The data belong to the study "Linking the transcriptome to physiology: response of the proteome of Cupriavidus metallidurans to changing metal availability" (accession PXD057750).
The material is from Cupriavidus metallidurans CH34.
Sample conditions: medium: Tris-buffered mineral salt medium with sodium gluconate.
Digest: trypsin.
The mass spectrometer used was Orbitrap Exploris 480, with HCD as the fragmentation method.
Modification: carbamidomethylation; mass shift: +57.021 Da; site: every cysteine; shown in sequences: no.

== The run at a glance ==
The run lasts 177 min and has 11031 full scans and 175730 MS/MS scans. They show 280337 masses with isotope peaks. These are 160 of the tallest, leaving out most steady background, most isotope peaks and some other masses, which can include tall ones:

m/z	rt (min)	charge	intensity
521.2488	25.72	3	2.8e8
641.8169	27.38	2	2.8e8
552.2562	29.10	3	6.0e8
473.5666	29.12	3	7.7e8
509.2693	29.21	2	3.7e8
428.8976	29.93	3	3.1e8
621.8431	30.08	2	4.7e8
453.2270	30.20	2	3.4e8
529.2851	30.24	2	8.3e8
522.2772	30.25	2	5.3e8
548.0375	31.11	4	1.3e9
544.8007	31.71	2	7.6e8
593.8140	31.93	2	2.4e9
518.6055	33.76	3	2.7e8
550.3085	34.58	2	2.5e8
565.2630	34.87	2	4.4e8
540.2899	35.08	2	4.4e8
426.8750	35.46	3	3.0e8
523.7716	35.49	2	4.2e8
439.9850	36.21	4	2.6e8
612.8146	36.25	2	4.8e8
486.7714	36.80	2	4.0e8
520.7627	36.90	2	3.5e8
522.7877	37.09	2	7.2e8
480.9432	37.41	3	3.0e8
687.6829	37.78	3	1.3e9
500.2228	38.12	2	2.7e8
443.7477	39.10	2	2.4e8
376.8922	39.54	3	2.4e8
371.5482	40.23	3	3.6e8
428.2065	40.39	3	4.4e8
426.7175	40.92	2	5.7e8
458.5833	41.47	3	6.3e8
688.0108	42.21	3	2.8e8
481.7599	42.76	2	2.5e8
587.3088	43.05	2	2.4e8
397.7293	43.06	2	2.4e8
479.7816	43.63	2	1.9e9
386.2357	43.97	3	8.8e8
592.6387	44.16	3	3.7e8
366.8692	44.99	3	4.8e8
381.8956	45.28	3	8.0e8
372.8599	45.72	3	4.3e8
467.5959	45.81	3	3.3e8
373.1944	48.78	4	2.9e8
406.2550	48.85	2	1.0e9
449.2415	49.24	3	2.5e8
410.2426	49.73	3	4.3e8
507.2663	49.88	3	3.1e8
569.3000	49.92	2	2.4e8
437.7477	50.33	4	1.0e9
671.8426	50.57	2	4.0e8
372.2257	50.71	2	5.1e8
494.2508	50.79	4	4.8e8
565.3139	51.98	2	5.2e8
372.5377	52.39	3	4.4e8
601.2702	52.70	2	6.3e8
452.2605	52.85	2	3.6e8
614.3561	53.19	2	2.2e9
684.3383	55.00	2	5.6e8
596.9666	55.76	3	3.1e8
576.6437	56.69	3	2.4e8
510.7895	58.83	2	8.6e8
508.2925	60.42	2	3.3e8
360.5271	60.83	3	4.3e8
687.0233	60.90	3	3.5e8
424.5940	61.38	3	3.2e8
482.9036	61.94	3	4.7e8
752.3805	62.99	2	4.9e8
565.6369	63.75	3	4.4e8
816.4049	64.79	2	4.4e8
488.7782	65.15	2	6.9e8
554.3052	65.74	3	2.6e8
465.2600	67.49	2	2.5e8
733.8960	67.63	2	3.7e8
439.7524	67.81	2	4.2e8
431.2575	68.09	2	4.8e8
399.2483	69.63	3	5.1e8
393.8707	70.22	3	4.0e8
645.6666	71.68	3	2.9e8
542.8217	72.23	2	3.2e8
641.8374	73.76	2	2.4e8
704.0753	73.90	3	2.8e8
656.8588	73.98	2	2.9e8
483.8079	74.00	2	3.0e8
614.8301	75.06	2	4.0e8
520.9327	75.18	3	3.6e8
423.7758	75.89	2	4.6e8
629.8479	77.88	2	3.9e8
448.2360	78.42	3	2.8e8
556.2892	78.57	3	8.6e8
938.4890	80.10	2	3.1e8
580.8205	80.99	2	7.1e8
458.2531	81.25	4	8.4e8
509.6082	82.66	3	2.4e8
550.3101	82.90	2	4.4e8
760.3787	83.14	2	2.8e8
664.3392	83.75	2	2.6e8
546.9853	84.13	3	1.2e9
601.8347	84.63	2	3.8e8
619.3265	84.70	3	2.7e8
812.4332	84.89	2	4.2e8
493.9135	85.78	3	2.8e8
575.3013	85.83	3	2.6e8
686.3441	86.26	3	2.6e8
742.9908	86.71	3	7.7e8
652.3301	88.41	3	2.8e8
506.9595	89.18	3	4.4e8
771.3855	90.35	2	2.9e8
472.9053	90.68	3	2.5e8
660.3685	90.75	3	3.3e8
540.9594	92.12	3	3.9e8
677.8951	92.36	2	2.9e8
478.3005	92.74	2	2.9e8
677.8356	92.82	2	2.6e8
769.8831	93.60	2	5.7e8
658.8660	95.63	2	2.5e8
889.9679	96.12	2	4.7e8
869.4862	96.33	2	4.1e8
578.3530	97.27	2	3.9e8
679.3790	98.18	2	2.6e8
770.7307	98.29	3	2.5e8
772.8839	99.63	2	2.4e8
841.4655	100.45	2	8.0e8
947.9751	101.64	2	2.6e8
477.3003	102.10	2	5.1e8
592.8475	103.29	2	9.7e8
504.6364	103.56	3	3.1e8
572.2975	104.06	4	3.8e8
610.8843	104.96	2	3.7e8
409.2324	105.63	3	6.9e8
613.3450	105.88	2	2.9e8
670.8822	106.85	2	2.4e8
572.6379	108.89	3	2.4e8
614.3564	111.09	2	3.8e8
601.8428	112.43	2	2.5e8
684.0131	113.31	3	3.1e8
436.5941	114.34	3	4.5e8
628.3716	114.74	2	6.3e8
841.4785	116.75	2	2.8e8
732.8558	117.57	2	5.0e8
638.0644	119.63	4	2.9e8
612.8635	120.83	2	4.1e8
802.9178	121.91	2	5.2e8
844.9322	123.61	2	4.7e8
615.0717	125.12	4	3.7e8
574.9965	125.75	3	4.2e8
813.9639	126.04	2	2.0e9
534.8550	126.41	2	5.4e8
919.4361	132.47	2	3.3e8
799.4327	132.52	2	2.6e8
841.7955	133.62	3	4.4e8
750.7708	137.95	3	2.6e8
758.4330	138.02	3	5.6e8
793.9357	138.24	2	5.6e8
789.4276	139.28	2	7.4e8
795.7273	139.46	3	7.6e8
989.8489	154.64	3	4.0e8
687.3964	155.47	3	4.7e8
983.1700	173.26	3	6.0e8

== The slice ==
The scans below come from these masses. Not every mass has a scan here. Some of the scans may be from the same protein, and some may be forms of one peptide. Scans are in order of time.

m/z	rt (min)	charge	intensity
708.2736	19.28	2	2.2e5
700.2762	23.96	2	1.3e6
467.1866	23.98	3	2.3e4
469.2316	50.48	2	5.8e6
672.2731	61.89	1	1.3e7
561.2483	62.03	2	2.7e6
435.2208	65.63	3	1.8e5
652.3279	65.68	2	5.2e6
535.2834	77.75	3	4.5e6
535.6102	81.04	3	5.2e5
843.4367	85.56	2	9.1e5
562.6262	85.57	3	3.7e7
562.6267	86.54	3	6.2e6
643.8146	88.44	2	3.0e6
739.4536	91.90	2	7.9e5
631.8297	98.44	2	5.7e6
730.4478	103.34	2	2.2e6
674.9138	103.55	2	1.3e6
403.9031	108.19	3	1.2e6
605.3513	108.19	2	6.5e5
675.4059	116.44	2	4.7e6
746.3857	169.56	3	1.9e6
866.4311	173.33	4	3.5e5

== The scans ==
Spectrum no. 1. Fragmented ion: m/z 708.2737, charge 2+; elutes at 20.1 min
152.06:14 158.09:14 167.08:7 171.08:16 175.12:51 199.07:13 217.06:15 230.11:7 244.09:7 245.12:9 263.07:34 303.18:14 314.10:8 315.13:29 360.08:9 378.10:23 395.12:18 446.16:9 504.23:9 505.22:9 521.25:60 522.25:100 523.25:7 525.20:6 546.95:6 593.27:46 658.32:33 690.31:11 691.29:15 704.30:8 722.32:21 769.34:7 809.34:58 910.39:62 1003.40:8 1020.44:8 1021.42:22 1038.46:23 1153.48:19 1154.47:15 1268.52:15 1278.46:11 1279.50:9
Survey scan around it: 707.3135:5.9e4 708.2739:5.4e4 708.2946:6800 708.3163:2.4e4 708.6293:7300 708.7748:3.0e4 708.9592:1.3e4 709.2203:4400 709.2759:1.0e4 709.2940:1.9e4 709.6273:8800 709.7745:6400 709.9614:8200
Assignment: M[Oxidation]DDQTSEASMER 99%
From: Sulfate adenylyltransferase subunit 2 (cysD, Q1LJJ0)
Assignments:
175.12,y1
593.27,y5
722.32,y6
809.34,y7
910.39,y8
1038.46,y9
1153.48,y10
1268.52,y11
263.07,b2
378.10,b3
158.09,y1-NH3
704.30,y6-H2O
1020.44,y9-H2O
1021.42,y9-NH3
199.07,b2-CH4SO
314.10,b3-CH4SO
360.08,b3-H2O
230.11,internal-QT
244.09,internal-DQ

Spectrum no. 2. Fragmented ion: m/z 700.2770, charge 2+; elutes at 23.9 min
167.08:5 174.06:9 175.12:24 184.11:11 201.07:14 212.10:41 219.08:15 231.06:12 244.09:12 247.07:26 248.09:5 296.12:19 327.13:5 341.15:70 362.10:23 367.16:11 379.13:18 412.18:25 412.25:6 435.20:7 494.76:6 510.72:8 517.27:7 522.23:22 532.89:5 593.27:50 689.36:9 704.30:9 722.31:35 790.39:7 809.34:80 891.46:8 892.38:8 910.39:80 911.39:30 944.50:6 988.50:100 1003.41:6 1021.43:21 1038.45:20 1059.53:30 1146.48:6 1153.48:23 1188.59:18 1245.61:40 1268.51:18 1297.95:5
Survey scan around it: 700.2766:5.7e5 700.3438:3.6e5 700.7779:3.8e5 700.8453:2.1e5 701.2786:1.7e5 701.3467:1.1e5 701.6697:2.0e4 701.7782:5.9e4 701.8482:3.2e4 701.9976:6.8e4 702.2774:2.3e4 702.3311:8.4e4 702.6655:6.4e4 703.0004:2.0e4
Compared with scan 1, this peptide measures about 15.99 Da lighter. The peaks in common include that scan's y1, y5, y6, y7, y8, y9, y10 and y11. Shifted by that mass: scan 1's b2 to 247.07, b3 to 362.10.
Assignment: MDDQTSEASMER 99%
From: Sulfate adenylyltransferase subunit 2 (cysD, Q1LJJ0)
Assignments:
175.12,y1
435.20,y3
522.23,y4
593.27,y5
722.31,y6
809.34,y7
910.39,y8
1038.45,y9
1153.48,y10
1268.51,y11
247.07,b2
362.10,b3
704.30,y6-H2O
892.38,y8-H2O
1021.43,y9-NH3
510.72,y9-H2O++
219.08,a2
231.06,internal-DD
244.09,internal-DQ

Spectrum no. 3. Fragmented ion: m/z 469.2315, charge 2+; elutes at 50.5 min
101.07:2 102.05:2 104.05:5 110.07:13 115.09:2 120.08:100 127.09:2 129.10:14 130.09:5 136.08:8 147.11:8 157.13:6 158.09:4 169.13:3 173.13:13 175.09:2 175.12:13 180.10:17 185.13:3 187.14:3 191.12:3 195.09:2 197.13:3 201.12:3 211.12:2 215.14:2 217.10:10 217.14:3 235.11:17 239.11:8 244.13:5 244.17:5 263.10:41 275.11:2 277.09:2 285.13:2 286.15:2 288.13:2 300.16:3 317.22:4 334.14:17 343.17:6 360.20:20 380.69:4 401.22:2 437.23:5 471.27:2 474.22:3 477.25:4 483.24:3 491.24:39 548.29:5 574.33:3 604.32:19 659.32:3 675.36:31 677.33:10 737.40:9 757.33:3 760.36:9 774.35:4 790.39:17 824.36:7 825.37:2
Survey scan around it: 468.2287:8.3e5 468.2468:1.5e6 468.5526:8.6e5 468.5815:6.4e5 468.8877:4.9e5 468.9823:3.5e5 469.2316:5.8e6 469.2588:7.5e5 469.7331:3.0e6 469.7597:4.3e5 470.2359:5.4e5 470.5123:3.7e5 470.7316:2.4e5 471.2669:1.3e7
Assignment: FDALMGGAR 99%
From: Sulfate adenylyltransferase subunit 2 (cysD, Q1LJJ0)
Assignments:
175.12,y1
360.20,y4
491.24,y5
604.32,y6
675.36,y7
790.39,y8
263.10,b2
334.14,b3
158.09,y1-NH3
286.15,y3-NH3
343.17,y4-NH3
474.22,y5-NH3
235.11,a2
157.13,internal-AL-CO
185.13,internal-AL
300.16,internal-DAL
104.05,immonium M
120.08,immonium F

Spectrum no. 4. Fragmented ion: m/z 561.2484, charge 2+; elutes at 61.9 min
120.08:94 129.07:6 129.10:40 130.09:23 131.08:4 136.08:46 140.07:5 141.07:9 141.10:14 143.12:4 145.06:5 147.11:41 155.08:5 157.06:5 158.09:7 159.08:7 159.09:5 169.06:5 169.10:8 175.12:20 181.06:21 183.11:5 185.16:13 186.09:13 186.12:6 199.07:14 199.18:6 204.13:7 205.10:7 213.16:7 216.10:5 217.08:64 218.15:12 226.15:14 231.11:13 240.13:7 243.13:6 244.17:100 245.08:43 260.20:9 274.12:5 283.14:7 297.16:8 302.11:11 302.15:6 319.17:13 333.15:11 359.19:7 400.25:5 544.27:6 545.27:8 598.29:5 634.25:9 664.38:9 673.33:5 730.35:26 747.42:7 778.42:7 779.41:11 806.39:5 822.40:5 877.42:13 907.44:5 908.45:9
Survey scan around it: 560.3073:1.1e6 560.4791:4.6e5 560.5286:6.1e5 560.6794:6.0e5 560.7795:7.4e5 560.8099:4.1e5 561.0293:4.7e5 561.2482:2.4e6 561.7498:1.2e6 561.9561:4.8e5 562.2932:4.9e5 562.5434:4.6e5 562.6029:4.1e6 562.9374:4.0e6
Assignment: DEFGQWDPK 99%
From: Sulfate adenylyltransferase subunit 2 (cysD, Q1LJJ0)
Assignments:
147.11,y1
244.17,y2
359.19,y3
545.27,y4
673.33,y5
730.35,y6
877.42,y7
245.08,b2
129.10,y1-H2O
130.09,y1-NH3
226.15,y2-H2O
217.08,a2
158.09,internal-GQ-CO
186.09,internal-GQ
205.10,internal-FG
120.08,immonium F
159.09,immonium W

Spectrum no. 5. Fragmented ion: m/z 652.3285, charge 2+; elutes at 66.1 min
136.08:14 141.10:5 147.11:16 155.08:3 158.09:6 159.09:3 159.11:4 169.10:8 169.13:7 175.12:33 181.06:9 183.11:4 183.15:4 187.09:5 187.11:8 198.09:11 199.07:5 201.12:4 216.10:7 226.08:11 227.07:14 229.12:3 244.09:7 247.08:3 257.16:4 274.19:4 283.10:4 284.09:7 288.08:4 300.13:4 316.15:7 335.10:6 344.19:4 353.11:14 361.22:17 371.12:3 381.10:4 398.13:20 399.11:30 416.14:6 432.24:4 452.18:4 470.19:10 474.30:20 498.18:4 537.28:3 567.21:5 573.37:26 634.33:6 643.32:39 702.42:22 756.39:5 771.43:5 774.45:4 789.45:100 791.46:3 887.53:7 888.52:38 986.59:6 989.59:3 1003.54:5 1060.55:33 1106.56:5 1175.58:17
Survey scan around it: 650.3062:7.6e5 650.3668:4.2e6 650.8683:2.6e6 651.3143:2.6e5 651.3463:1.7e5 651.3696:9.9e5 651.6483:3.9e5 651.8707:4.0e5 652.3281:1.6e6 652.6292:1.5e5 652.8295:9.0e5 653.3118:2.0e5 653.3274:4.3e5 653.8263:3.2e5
Assignment: QDGDVSEVLSVR 99%
From: Sulfate adenylyltransferase subunit 2 (cysD, Q1LJJ0)
Assignments:
175.12,y1
274.19,y2
361.22,y3
474.30,y4
573.37,y5
702.42,y6
789.45,y7
888.52,y8
1003.54,y9
1060.55,y10
1175.58,y11
244.09,b2
416.14,b4
158.09,y1-NH3
257.16,y2-NH3
344.19,y3-NH3
771.43,y7-H2O
226.08,b2-H2O
227.07,b2-NH3
283.10,b3-H2O
284.09,b3-NH3
398.13,b4-H2O
399.11,b4-NH3
498.18,b5-NH3
216.10,a2
643.32,parent-H2O++
159.11,internal-VS-CO
169.10,internal-VS-H2O
183.11,internal-LS-H2O
187.11,internal-VS
201.12,internal-LS
229.12,internal-EV
288.08,internal-DGD
316.15,internal-VSE

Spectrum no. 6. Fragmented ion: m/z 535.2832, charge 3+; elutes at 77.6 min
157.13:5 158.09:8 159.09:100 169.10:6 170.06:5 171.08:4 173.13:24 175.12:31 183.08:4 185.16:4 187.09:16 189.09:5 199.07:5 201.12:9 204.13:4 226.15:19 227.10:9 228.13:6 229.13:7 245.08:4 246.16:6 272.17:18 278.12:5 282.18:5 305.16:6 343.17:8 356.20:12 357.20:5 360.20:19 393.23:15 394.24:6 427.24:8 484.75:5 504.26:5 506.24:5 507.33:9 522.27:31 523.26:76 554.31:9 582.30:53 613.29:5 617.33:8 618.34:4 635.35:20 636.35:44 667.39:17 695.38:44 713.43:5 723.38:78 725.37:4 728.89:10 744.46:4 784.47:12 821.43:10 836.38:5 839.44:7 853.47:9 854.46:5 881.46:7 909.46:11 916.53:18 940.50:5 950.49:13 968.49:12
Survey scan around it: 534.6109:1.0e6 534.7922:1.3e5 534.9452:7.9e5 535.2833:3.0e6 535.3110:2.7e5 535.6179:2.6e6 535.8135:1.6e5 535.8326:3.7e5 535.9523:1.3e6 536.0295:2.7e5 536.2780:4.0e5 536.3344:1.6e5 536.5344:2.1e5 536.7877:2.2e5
Assignment: AQRPELWSLYNAR 99%
From: Sulfate adenylyltransferase subunit 2 (cysD, Q1LJJ0)
Assignments:
175.12,y1
246.16,y2
360.20,y3
523.26,y4
636.35,y5
723.38,y6
909.46,y7
356.20,b3
582.30,b5
695.38,b6
881.46,b7
968.49,b8
484.75,b8++
158.09,y1-NH3
229.13,y2-NH3
343.17,y3-NH3
506.24,y4-NH3
183.08,b2-NH3
950.49,b8-H2O
554.31,a5
667.39,a6
853.47,a7
940.50,a8
173.13,internal-SL-CO
201.12,internal-SL
227.10,internal-PE
278.12,internal-YN
613.29,internal-PELWS
159.09,immonium W
Likely interfering peptide: ESDEPKPALIEAFR [z=3] - y3 393.23, y4 522.27, y5 635.35, y8 916.53

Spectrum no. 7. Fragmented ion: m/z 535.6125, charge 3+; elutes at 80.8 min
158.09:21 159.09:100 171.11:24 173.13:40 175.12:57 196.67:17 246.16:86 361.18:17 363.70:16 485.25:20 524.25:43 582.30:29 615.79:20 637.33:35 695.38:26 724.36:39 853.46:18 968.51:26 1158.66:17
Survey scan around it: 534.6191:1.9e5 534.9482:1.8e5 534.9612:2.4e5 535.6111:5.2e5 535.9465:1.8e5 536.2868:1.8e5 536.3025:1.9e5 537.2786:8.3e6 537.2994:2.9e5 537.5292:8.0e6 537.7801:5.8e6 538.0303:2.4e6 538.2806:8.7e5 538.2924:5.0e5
Compared with scan 6, this peptide measures about 0.99 Da heavier. Recurring here: that scan's b5, b6, y1 and y2. Moved by the same mass: scan 6's y3 to 361.18, y4 to 524.25, y5 to 637.33, y6 to 724.36.
Assignment: AQRPELWSLYN[Deamidated]AR 99%
From: Sulfate adenylyltransferase subunit 2 (cysD, Q1LJJ0)
Assignments:
175.12,y1
246.16,y2
361.18,y3
524.25,y4
637.33,y5
724.36,y6
582.30,b5
695.38,b6
158.09,y1-NH3
159.09,immonium W

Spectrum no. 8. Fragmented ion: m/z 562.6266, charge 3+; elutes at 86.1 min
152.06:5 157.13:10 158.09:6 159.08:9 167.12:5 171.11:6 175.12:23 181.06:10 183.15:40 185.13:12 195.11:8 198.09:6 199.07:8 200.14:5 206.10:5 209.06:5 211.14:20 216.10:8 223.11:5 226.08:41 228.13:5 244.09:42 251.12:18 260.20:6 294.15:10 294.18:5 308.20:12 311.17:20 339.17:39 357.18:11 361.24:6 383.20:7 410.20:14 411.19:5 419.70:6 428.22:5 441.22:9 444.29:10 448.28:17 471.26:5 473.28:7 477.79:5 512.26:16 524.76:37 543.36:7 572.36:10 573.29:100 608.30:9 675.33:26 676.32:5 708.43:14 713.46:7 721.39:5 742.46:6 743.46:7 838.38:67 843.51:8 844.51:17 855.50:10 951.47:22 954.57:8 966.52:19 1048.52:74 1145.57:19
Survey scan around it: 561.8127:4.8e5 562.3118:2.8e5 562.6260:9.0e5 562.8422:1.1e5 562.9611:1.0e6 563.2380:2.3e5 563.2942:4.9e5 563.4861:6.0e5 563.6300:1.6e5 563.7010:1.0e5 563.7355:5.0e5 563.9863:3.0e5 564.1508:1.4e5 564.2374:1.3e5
Assignment: ENLALPPIYYAHER 99%
From: Sulfate adenylyltransferase subunit 2 (cysD, Q1LJJ0)
Assignments:
175.12,y1
441.22,y3
512.26,y4
675.33,y5
838.38,y6
419.70,y6++
951.47,y7
1048.52,y8
524.76,y8++
1145.57,y9
573.29,y9++
244.09,b2
357.18,b3
428.22,b4
158.09,y1-NH3
226.08,b2-H2O
339.17,b3-H2O
410.20,b4-H2O
411.19,b4-NH3
216.10,a2
157.13,internal-LA-CO
167.12,internal-PP-CO
183.15,internal-LP-CO
185.13,internal-LA
195.11,internal-PP
200.14,internal-NL-CO
211.14,internal-LP
228.13,internal-NL
308.20,internal-LPP

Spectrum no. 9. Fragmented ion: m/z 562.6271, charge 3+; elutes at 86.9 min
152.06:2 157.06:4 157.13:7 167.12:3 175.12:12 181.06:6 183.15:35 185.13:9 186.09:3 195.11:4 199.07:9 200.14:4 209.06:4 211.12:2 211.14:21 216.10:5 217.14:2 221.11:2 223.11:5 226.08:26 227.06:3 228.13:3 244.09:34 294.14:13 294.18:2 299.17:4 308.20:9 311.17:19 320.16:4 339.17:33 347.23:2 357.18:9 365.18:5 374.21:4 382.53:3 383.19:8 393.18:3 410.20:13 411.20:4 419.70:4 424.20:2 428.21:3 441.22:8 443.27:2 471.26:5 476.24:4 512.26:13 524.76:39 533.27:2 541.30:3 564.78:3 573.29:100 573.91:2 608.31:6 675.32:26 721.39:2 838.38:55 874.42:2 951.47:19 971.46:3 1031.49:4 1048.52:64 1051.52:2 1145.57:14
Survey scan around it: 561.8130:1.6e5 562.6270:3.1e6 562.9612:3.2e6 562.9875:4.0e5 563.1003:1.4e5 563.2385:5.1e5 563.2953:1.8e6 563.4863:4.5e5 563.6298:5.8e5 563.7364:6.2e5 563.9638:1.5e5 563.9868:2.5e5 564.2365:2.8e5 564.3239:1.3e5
Same precursor as scan 8. The peaks in common include that scan's y5, y6, y6++, y7, y8, y8++, y9 and y9++.
Assignment: ENLALPPIYYAHER 99%
From: Sulfate adenylyltransferase subunit 2 (cysD, Q1LJJ0)
Assignments:
175.12,y1
441.22,y3
221.11,y3++
512.26,y4
675.32,y5
838.38,y6
419.70,y6++
951.47,y7
476.24,y7++
1048.52,y8
524.76,y8++
1145.57,y9
573.29,y9++
244.09,b2
357.18,b3
428.21,b4
541.30,b5
424.20,y3-NH3
1031.49,y8-NH3
226.08,b2-H2O
227.06,b2-NH3
339.17,b3-H2O
410.20,b4-H2O
216.10,a2
157.13,internal-LA-CO
167.12,internal-PP-CO
183.15,internal-LP-CO
185.13,internal-LA
195.11,internal-PP
200.14,internal-NL-CO
211.14,internal-LP
228.13,internal-NL
299.17,internal-NLA
308.20,internal-LPP
374.21,internal-PIY
471.26,internal-PPIY
608.31,internal-PIYYA

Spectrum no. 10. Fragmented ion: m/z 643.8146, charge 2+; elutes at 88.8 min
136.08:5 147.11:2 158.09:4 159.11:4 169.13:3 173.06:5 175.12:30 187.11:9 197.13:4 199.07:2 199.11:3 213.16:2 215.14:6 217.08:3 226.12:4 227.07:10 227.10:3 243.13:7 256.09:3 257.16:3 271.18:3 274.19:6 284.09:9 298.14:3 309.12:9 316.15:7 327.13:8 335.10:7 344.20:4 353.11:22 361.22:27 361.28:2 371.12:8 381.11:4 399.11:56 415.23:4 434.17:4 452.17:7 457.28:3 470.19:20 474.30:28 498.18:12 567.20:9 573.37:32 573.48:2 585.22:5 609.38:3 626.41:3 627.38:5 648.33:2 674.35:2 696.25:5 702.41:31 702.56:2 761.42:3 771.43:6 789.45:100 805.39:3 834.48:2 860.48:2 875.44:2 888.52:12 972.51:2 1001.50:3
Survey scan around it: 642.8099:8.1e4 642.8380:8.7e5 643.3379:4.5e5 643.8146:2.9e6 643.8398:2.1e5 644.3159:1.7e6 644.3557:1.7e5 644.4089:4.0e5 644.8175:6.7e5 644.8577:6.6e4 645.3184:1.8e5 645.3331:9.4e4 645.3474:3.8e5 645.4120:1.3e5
Relative to scan 5, this peptide measures about 17.03 Da lighter. The peaks in common include scan 5's y1, y2, y3, y4, y5, y6, y7 and y8. Moved by the same mass: that scan's b2 to 227.07, b4 to 399.11.
Assignment: [Gln->pyro-Glu]-QDGDVSEVLSVR 99%
From: Sulfate adenylyltransferase subunit 2 (cysD, Q1LJJ0)
Assignments:
175.12,y1
274.19,y2
361.22,y3
474.30,y4
573.37,y5
702.41,y6
789.45,y7
888.52,y8
227.07,b2
284.09,b3
399.11,b4
498.18,b5
585.22,b6
158.09,y1-NH3
257.16,y2-NH3
344.20,y3-NH3
771.43,y7-H2O
381.11,b4-H2O
567.20,b6-H2O
696.25,b7-H2O
199.07,a2
256.09,a3
371.12,a4
470.19,a5
159.11,internal-VS-CO
173.06,internal-DG
187.11,internal-VS
213.16,internal-VL
217.08,internal-SE
298.14,internal-VSE-H2O
316.15,internal-VSE

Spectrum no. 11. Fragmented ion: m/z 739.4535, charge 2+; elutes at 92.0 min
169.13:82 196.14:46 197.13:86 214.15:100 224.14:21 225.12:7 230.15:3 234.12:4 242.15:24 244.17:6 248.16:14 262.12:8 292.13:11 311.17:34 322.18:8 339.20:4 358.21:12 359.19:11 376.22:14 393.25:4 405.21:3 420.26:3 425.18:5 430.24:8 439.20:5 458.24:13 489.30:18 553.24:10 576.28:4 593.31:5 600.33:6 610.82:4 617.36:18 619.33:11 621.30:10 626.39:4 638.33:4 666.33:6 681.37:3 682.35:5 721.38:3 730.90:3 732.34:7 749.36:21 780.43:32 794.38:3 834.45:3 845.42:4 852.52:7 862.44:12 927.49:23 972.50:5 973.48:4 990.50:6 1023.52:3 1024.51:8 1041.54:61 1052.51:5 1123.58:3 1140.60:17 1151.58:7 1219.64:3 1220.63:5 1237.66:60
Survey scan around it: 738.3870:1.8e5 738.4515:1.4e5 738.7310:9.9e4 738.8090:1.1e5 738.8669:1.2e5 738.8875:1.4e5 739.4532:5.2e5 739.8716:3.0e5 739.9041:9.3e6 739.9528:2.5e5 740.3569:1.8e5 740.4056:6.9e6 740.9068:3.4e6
Assignment: unidentified

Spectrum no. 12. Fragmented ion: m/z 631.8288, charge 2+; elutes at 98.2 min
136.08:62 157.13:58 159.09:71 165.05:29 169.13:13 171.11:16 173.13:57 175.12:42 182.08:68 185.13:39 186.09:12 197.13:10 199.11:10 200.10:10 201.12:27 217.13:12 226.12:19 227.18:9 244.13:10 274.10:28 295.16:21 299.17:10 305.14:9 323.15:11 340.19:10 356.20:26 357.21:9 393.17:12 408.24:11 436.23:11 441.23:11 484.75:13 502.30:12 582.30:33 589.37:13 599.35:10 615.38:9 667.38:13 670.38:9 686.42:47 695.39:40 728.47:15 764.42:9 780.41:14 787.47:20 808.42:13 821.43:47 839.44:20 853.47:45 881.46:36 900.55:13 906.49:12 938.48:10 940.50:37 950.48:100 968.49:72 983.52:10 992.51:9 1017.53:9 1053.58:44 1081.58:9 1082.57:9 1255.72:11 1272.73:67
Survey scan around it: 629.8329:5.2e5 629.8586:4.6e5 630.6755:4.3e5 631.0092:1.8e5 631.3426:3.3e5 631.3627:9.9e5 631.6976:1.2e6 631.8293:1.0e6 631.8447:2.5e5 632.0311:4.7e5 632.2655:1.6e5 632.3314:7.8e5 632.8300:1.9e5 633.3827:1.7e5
Relative to scan 6, the neutral mass is about 341.18 Da lighter. Recurring here: scan 6's b3, b5, b6, b7, b8 and b8++. Moved by the same mass: that scan's y4 to 182.08 (y1 here), y5 to 295.16 (y2 here).
Assignment: AQRPELWSLY 99%
From: Sulfate adenylyltransferase subunit 2 (cysD, Q1LJJ0)
Assignments:
182.08,y1
295.16,y2
200.10,b2
356.20,b3
582.30,b5
695.39,b6
881.46,b7
441.23,b7++
968.49,b8
484.75,b8++
1081.58,b9
436.23,b4-NH3
950.48,b8-H2O
667.38,a6
853.47,a7
940.50,a8
1053.58,a9
340.19,internal-PEL
136.08,immonium Y
159.09,immonium W

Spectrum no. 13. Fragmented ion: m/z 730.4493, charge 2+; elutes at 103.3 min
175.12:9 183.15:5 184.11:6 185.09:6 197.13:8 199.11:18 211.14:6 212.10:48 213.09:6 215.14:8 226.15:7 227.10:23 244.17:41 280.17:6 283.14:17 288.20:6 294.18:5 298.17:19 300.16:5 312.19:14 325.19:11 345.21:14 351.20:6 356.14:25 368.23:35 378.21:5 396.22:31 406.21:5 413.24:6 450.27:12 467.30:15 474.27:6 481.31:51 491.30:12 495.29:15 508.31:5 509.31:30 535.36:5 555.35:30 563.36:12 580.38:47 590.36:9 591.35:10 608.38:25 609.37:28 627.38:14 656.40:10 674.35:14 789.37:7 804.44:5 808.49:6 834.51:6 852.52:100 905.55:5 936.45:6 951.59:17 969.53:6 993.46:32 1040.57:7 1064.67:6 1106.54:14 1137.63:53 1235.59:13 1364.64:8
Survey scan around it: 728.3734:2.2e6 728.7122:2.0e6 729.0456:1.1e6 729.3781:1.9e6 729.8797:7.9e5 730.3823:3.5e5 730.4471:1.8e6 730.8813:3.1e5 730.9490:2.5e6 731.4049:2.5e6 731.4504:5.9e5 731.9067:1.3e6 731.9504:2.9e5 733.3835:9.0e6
Assignment: none found

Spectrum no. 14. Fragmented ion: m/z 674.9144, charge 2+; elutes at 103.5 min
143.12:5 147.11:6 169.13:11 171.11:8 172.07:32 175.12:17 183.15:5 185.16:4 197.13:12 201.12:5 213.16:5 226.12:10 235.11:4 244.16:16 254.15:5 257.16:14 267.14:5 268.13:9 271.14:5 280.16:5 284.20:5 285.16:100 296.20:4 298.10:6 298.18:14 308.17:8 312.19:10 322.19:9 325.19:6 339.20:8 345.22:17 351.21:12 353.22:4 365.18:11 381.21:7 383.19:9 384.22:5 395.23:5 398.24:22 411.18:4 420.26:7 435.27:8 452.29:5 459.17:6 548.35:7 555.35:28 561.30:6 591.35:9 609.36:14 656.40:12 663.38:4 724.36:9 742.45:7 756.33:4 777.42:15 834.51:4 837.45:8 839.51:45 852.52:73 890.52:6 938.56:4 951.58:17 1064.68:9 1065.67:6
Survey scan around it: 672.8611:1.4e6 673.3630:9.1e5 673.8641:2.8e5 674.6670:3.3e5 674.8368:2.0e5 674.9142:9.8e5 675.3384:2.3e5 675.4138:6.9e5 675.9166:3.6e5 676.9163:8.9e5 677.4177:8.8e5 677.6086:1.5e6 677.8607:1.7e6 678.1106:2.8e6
Assignment: NGLLVPVTPITPK 99%
From: Sulfate adenylyltransferase subunit 2 (cysD, Q1LJJ0)
Assignments:
147.11,y1
244.16,y2
345.22,y3
555.35,y5
656.40,y6
852.52,y8
951.58,y9
1064.68,y10
172.07,b2
285.16,b3
398.24,b4
834.51,y8-H2O
267.14,b3-H2O
268.13,b3-NH3
381.21,b4-NH3
257.16,a3
143.12,internal-GL-CO
169.13,internal-VP-CO
171.11,internal-GL
185.16,internal-LV-CO
197.13,internal-VP
201.12,internal-VT
213.16,internal-LV
280.16,internal-PVT-H2O
284.20,internal-GLL
296.20,internal-VPV
298.18,internal-PVT
312.19,internal-TPI
395.23,internal-PVTP
609.36,internal-PVTPIT

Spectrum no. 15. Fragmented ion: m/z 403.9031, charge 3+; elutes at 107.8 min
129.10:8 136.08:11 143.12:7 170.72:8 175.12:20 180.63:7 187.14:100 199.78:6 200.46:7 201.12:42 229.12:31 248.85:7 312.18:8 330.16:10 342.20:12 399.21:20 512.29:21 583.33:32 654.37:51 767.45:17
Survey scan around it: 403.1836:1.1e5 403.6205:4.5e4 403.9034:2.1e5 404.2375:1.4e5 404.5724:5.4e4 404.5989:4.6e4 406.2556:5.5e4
Assignment: TLDLLAALSHR 99%
From: DUF488 domain-containing protein (Rmet_3342, Q1LI12)
Assignments:
175.12,y1
312.18,y2
399.21,y3
512.29,y4
583.33,y5
654.37,y6
767.45,y7
330.16,b3
187.14,a2
201.12,internal-LS
229.12,internal-LD
342.20,internal-LDL

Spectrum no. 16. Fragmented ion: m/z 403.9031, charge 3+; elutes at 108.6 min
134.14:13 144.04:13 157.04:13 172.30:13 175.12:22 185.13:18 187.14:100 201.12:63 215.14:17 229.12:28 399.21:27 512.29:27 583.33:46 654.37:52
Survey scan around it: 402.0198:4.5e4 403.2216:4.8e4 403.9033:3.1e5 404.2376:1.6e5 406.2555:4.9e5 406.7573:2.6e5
The same precursor as scan 15. The peaks in common include scan 15's y1, y3, y4, y5 and y6.
Assignment: TLDLLAALSHR 99%
From: DUF488 domain-containing protein (Rmet_3342, Q1LI12)
Assignments:
175.12,y1
399.21,y3
512.29,y4
583.33,y5
654.37,y6
215.14,b2
187.14,a2
185.13,internal-LA
201.12,internal-LS
229.12,internal-LD

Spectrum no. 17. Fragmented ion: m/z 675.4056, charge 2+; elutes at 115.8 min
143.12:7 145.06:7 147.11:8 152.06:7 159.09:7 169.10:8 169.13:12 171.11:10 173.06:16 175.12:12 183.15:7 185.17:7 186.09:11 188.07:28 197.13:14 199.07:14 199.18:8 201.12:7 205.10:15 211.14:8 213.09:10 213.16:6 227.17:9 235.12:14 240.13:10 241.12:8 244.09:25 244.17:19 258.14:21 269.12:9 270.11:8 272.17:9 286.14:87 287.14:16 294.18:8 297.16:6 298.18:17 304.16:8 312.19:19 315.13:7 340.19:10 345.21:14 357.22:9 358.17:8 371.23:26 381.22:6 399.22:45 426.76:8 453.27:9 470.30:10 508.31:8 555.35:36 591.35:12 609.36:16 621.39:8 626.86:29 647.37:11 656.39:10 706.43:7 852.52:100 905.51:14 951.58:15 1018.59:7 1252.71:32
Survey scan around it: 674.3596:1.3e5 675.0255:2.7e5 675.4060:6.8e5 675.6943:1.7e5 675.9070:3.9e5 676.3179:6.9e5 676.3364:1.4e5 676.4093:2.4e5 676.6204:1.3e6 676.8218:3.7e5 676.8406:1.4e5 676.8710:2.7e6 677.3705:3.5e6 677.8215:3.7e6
Relative to scan 14, the neutral mass is about 0.98 Da heavier. The peaks in common include scan 14's y1, y2, y3, y5, y6, y8 and y9. Shifted by that mass: scan 14's b2 to 173.06, b3 to 286.14, b4 to 399.22.
Assignment: N[Deamidated]GLLVPVTPITPK 98%
From: Sulfate adenylyltransferase subunit 2 (cysD, Q1LJJ0)
Assignments:
147.11,y1
244.17,y2
345.21,y3
555.35,y5
656.39,y6
852.52,y8
426.76,y8++
951.58,y9
173.06,b2
286.14,b3
399.22,b4
381.22,b4-H2O
145.06,a2
258.14,a3
371.23,a4
143.12,internal-GL-CO
169.13,internal-VP-CO
171.11,internal-GL
183.15,internal-PI-CO
185.17,internal-LV-CO
197.13,internal-VP
199.18,internal-LL-CO
201.12,internal-VT
211.14,internal-PI
213.16,internal-LV
227.17,internal-LL
294.18,internal-TPI-H2O
298.18,internal-PVT
312.19,internal-TPI
508.31,internal-PVTPI
609.36,internal-PVTPIT

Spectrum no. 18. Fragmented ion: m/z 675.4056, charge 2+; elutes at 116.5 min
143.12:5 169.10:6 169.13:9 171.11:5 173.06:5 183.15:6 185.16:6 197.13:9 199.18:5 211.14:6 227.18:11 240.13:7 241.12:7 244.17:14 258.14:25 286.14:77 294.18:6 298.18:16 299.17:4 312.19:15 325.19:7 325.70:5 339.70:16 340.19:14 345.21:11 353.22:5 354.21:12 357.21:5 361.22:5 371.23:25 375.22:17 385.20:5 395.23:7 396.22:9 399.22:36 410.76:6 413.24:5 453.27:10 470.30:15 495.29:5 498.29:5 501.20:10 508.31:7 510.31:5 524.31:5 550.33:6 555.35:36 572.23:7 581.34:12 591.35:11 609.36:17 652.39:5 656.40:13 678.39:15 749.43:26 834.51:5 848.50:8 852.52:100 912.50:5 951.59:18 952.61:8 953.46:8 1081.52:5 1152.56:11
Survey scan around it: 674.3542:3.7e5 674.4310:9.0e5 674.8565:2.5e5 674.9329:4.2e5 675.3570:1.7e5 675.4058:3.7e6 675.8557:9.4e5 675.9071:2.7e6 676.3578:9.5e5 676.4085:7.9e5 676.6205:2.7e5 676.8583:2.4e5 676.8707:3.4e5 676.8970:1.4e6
Same precursor as scan 17. Recurring here: scan 17's b3, b4, y2, y3, y5, y6, y8 and y9.
Assignment: N[Deamidated]GLLVPVTPITPK 98%
From: Sulfate adenylyltransferase subunit 2 (cysD, Q1LJJ0)
Assignments:
244.17,y2
345.21,y3
555.35,y5
656.40,y6
852.52,y8
951.59,y9
173.06,b2
286.14,b3
399.22,b4
498.29,b5
834.51,y8-H2O
258.14,a3
371.23,a4
470.30,a5
143.12,internal-GL-CO
169.13,internal-VP-CO
171.11,internal-GL
183.15,internal-PI-CO
197.13,internal-VP
199.18,internal-LL-CO
211.14,internal-PI
227.18,internal-LL
294.18,internal-TPI-H2O
298.18,internal-PVT
312.19,internal-TPI
395.23,internal-PVTP
413.24,internal-TPIT
508.31,internal-PVTPI
609.36,internal-PVTPIT

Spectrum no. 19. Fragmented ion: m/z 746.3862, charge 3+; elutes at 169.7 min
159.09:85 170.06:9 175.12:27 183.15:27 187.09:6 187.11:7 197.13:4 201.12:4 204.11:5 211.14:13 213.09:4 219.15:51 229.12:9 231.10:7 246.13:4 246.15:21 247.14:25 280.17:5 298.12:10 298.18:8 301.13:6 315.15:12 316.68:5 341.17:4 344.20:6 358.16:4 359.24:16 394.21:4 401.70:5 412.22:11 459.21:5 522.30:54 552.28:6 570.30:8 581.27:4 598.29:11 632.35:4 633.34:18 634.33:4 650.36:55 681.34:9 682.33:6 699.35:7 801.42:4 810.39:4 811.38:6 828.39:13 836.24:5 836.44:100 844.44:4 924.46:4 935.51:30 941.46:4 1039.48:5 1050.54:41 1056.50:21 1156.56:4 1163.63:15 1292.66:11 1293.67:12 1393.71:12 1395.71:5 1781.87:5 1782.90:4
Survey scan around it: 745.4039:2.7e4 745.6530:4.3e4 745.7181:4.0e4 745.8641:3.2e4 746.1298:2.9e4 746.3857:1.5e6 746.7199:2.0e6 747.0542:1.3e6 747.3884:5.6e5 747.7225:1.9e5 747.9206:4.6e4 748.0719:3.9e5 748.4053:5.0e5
Assignment: VFPISNWTELDVWQYIAR 99%
From: Sulfate adenylyltransferase subunit 2 (cysD, Q1LJJ0)
Assignments:
175.12,y1
246.15,y2
359.24,y3
522.30,y4
650.36,y5
836.44,y6
935.51,y7
1050.54,y8
1163.63,y9
1292.66,y10
1393.71,y11
247.14,b2
344.20,b3
844.44,b7
633.34,y5-NH3
219.15,a2
183.15,internal-PI-CO
201.12,internal-IS
211.14,internal-PI
213.09,internal-TE-H2O
231.10,internal-TE
280.17,internal-PIS-H2O
298.18,internal-PIS
301.13,internal-NW
315.15,internal-WQ
358.16,internal-ELD
412.22,internal-PISN
459.21,internal-TELD
159.09,immonium W
1293.67,y10 13C

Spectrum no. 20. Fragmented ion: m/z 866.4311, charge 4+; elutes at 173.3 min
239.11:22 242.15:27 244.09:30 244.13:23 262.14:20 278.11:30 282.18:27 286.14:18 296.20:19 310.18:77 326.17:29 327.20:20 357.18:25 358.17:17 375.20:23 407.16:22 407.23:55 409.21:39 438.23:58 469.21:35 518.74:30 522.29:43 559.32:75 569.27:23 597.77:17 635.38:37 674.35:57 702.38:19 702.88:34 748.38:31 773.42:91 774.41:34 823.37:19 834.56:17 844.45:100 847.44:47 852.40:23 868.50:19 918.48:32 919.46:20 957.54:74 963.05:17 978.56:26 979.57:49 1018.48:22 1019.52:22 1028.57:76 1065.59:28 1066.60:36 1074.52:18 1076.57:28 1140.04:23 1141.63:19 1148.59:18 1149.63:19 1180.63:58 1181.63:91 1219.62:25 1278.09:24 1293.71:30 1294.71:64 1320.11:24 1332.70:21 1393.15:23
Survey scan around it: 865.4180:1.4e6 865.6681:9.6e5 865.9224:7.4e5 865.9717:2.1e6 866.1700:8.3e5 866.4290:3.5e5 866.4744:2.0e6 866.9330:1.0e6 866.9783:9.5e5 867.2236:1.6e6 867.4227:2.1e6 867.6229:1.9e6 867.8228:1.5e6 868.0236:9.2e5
Assignment: TVGDISCTCPVASTAATPVEIIAETAVTEITER 60%
From: Sulfate adenylyltransferase subunit 2 (cysD, Q1LJJ0), if the peptide is right
Assignments:
748.38,y6
847.44,y7
918.48,y8
1019.52,y9
1148.59,y10
1219.62,y11
1332.70,y12

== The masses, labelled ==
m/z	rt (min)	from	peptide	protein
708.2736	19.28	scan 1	M[Oxidation]DDQTSEASMER	cysD
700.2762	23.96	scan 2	MDDQTSEASMER	cysD
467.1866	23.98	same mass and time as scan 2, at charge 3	MDDQTSEASMER	cysD
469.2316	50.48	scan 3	FDALMGGAR	cysD
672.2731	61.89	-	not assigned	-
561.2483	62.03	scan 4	DEFGQWDPK	cysD
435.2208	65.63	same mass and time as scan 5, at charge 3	QDGDVSEVLSVR	cysD
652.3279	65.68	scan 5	QDGDVSEVLSVR	cysD
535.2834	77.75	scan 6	AQRPELWSLYNAR	cysD
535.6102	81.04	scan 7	AQRPELWSLYN[Deamidated]AR	cysD
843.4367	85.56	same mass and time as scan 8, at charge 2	ENLALPPIYYAHER	cysD
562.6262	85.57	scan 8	ENLALPPIYYAHER	cysD
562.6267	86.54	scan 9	ENLALPPIYYAHER	cysD
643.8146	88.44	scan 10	[Gln->pyro-Glu]-QDGDVSEVLSVR	cysD
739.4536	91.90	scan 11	not assigned	-
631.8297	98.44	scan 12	AQRPELWSLY	cysD
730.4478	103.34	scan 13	not assigned	-
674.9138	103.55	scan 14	NGLLVPVTPITPK	cysD
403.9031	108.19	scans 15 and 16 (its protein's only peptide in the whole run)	TLDLLAALSHR	DUF488 domain-containing protein (Q1LI12) (rests on one peptide)
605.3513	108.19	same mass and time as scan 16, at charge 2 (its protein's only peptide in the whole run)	TLDLLAALSHR	DUF488 domain-containing protein (Q1LI12) (rests on one peptide)
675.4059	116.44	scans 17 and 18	N[Deamidated]GLLVPVTPITPK	cysD
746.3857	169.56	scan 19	VFPISNWTELDVWQYIAR	cysD
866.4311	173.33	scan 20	TVGDISCTCPVASTAATPVEIIAETAVTEITER (uncertain)	cysD, if the peptide is right

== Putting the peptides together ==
- Scans 1, 2, 3, 4, 5, 6, 7, 8, 9, 10, 12, 14, 17, 18 and 19: 9 peptides of Sulfate adenylyltransferase subunit 2 (cysD, Q1LJJ0). These scans cover residues 149-157, 174-195, 204-235, 241-265 and 305-316 of its 323 residues. Scan 20 may belong here too.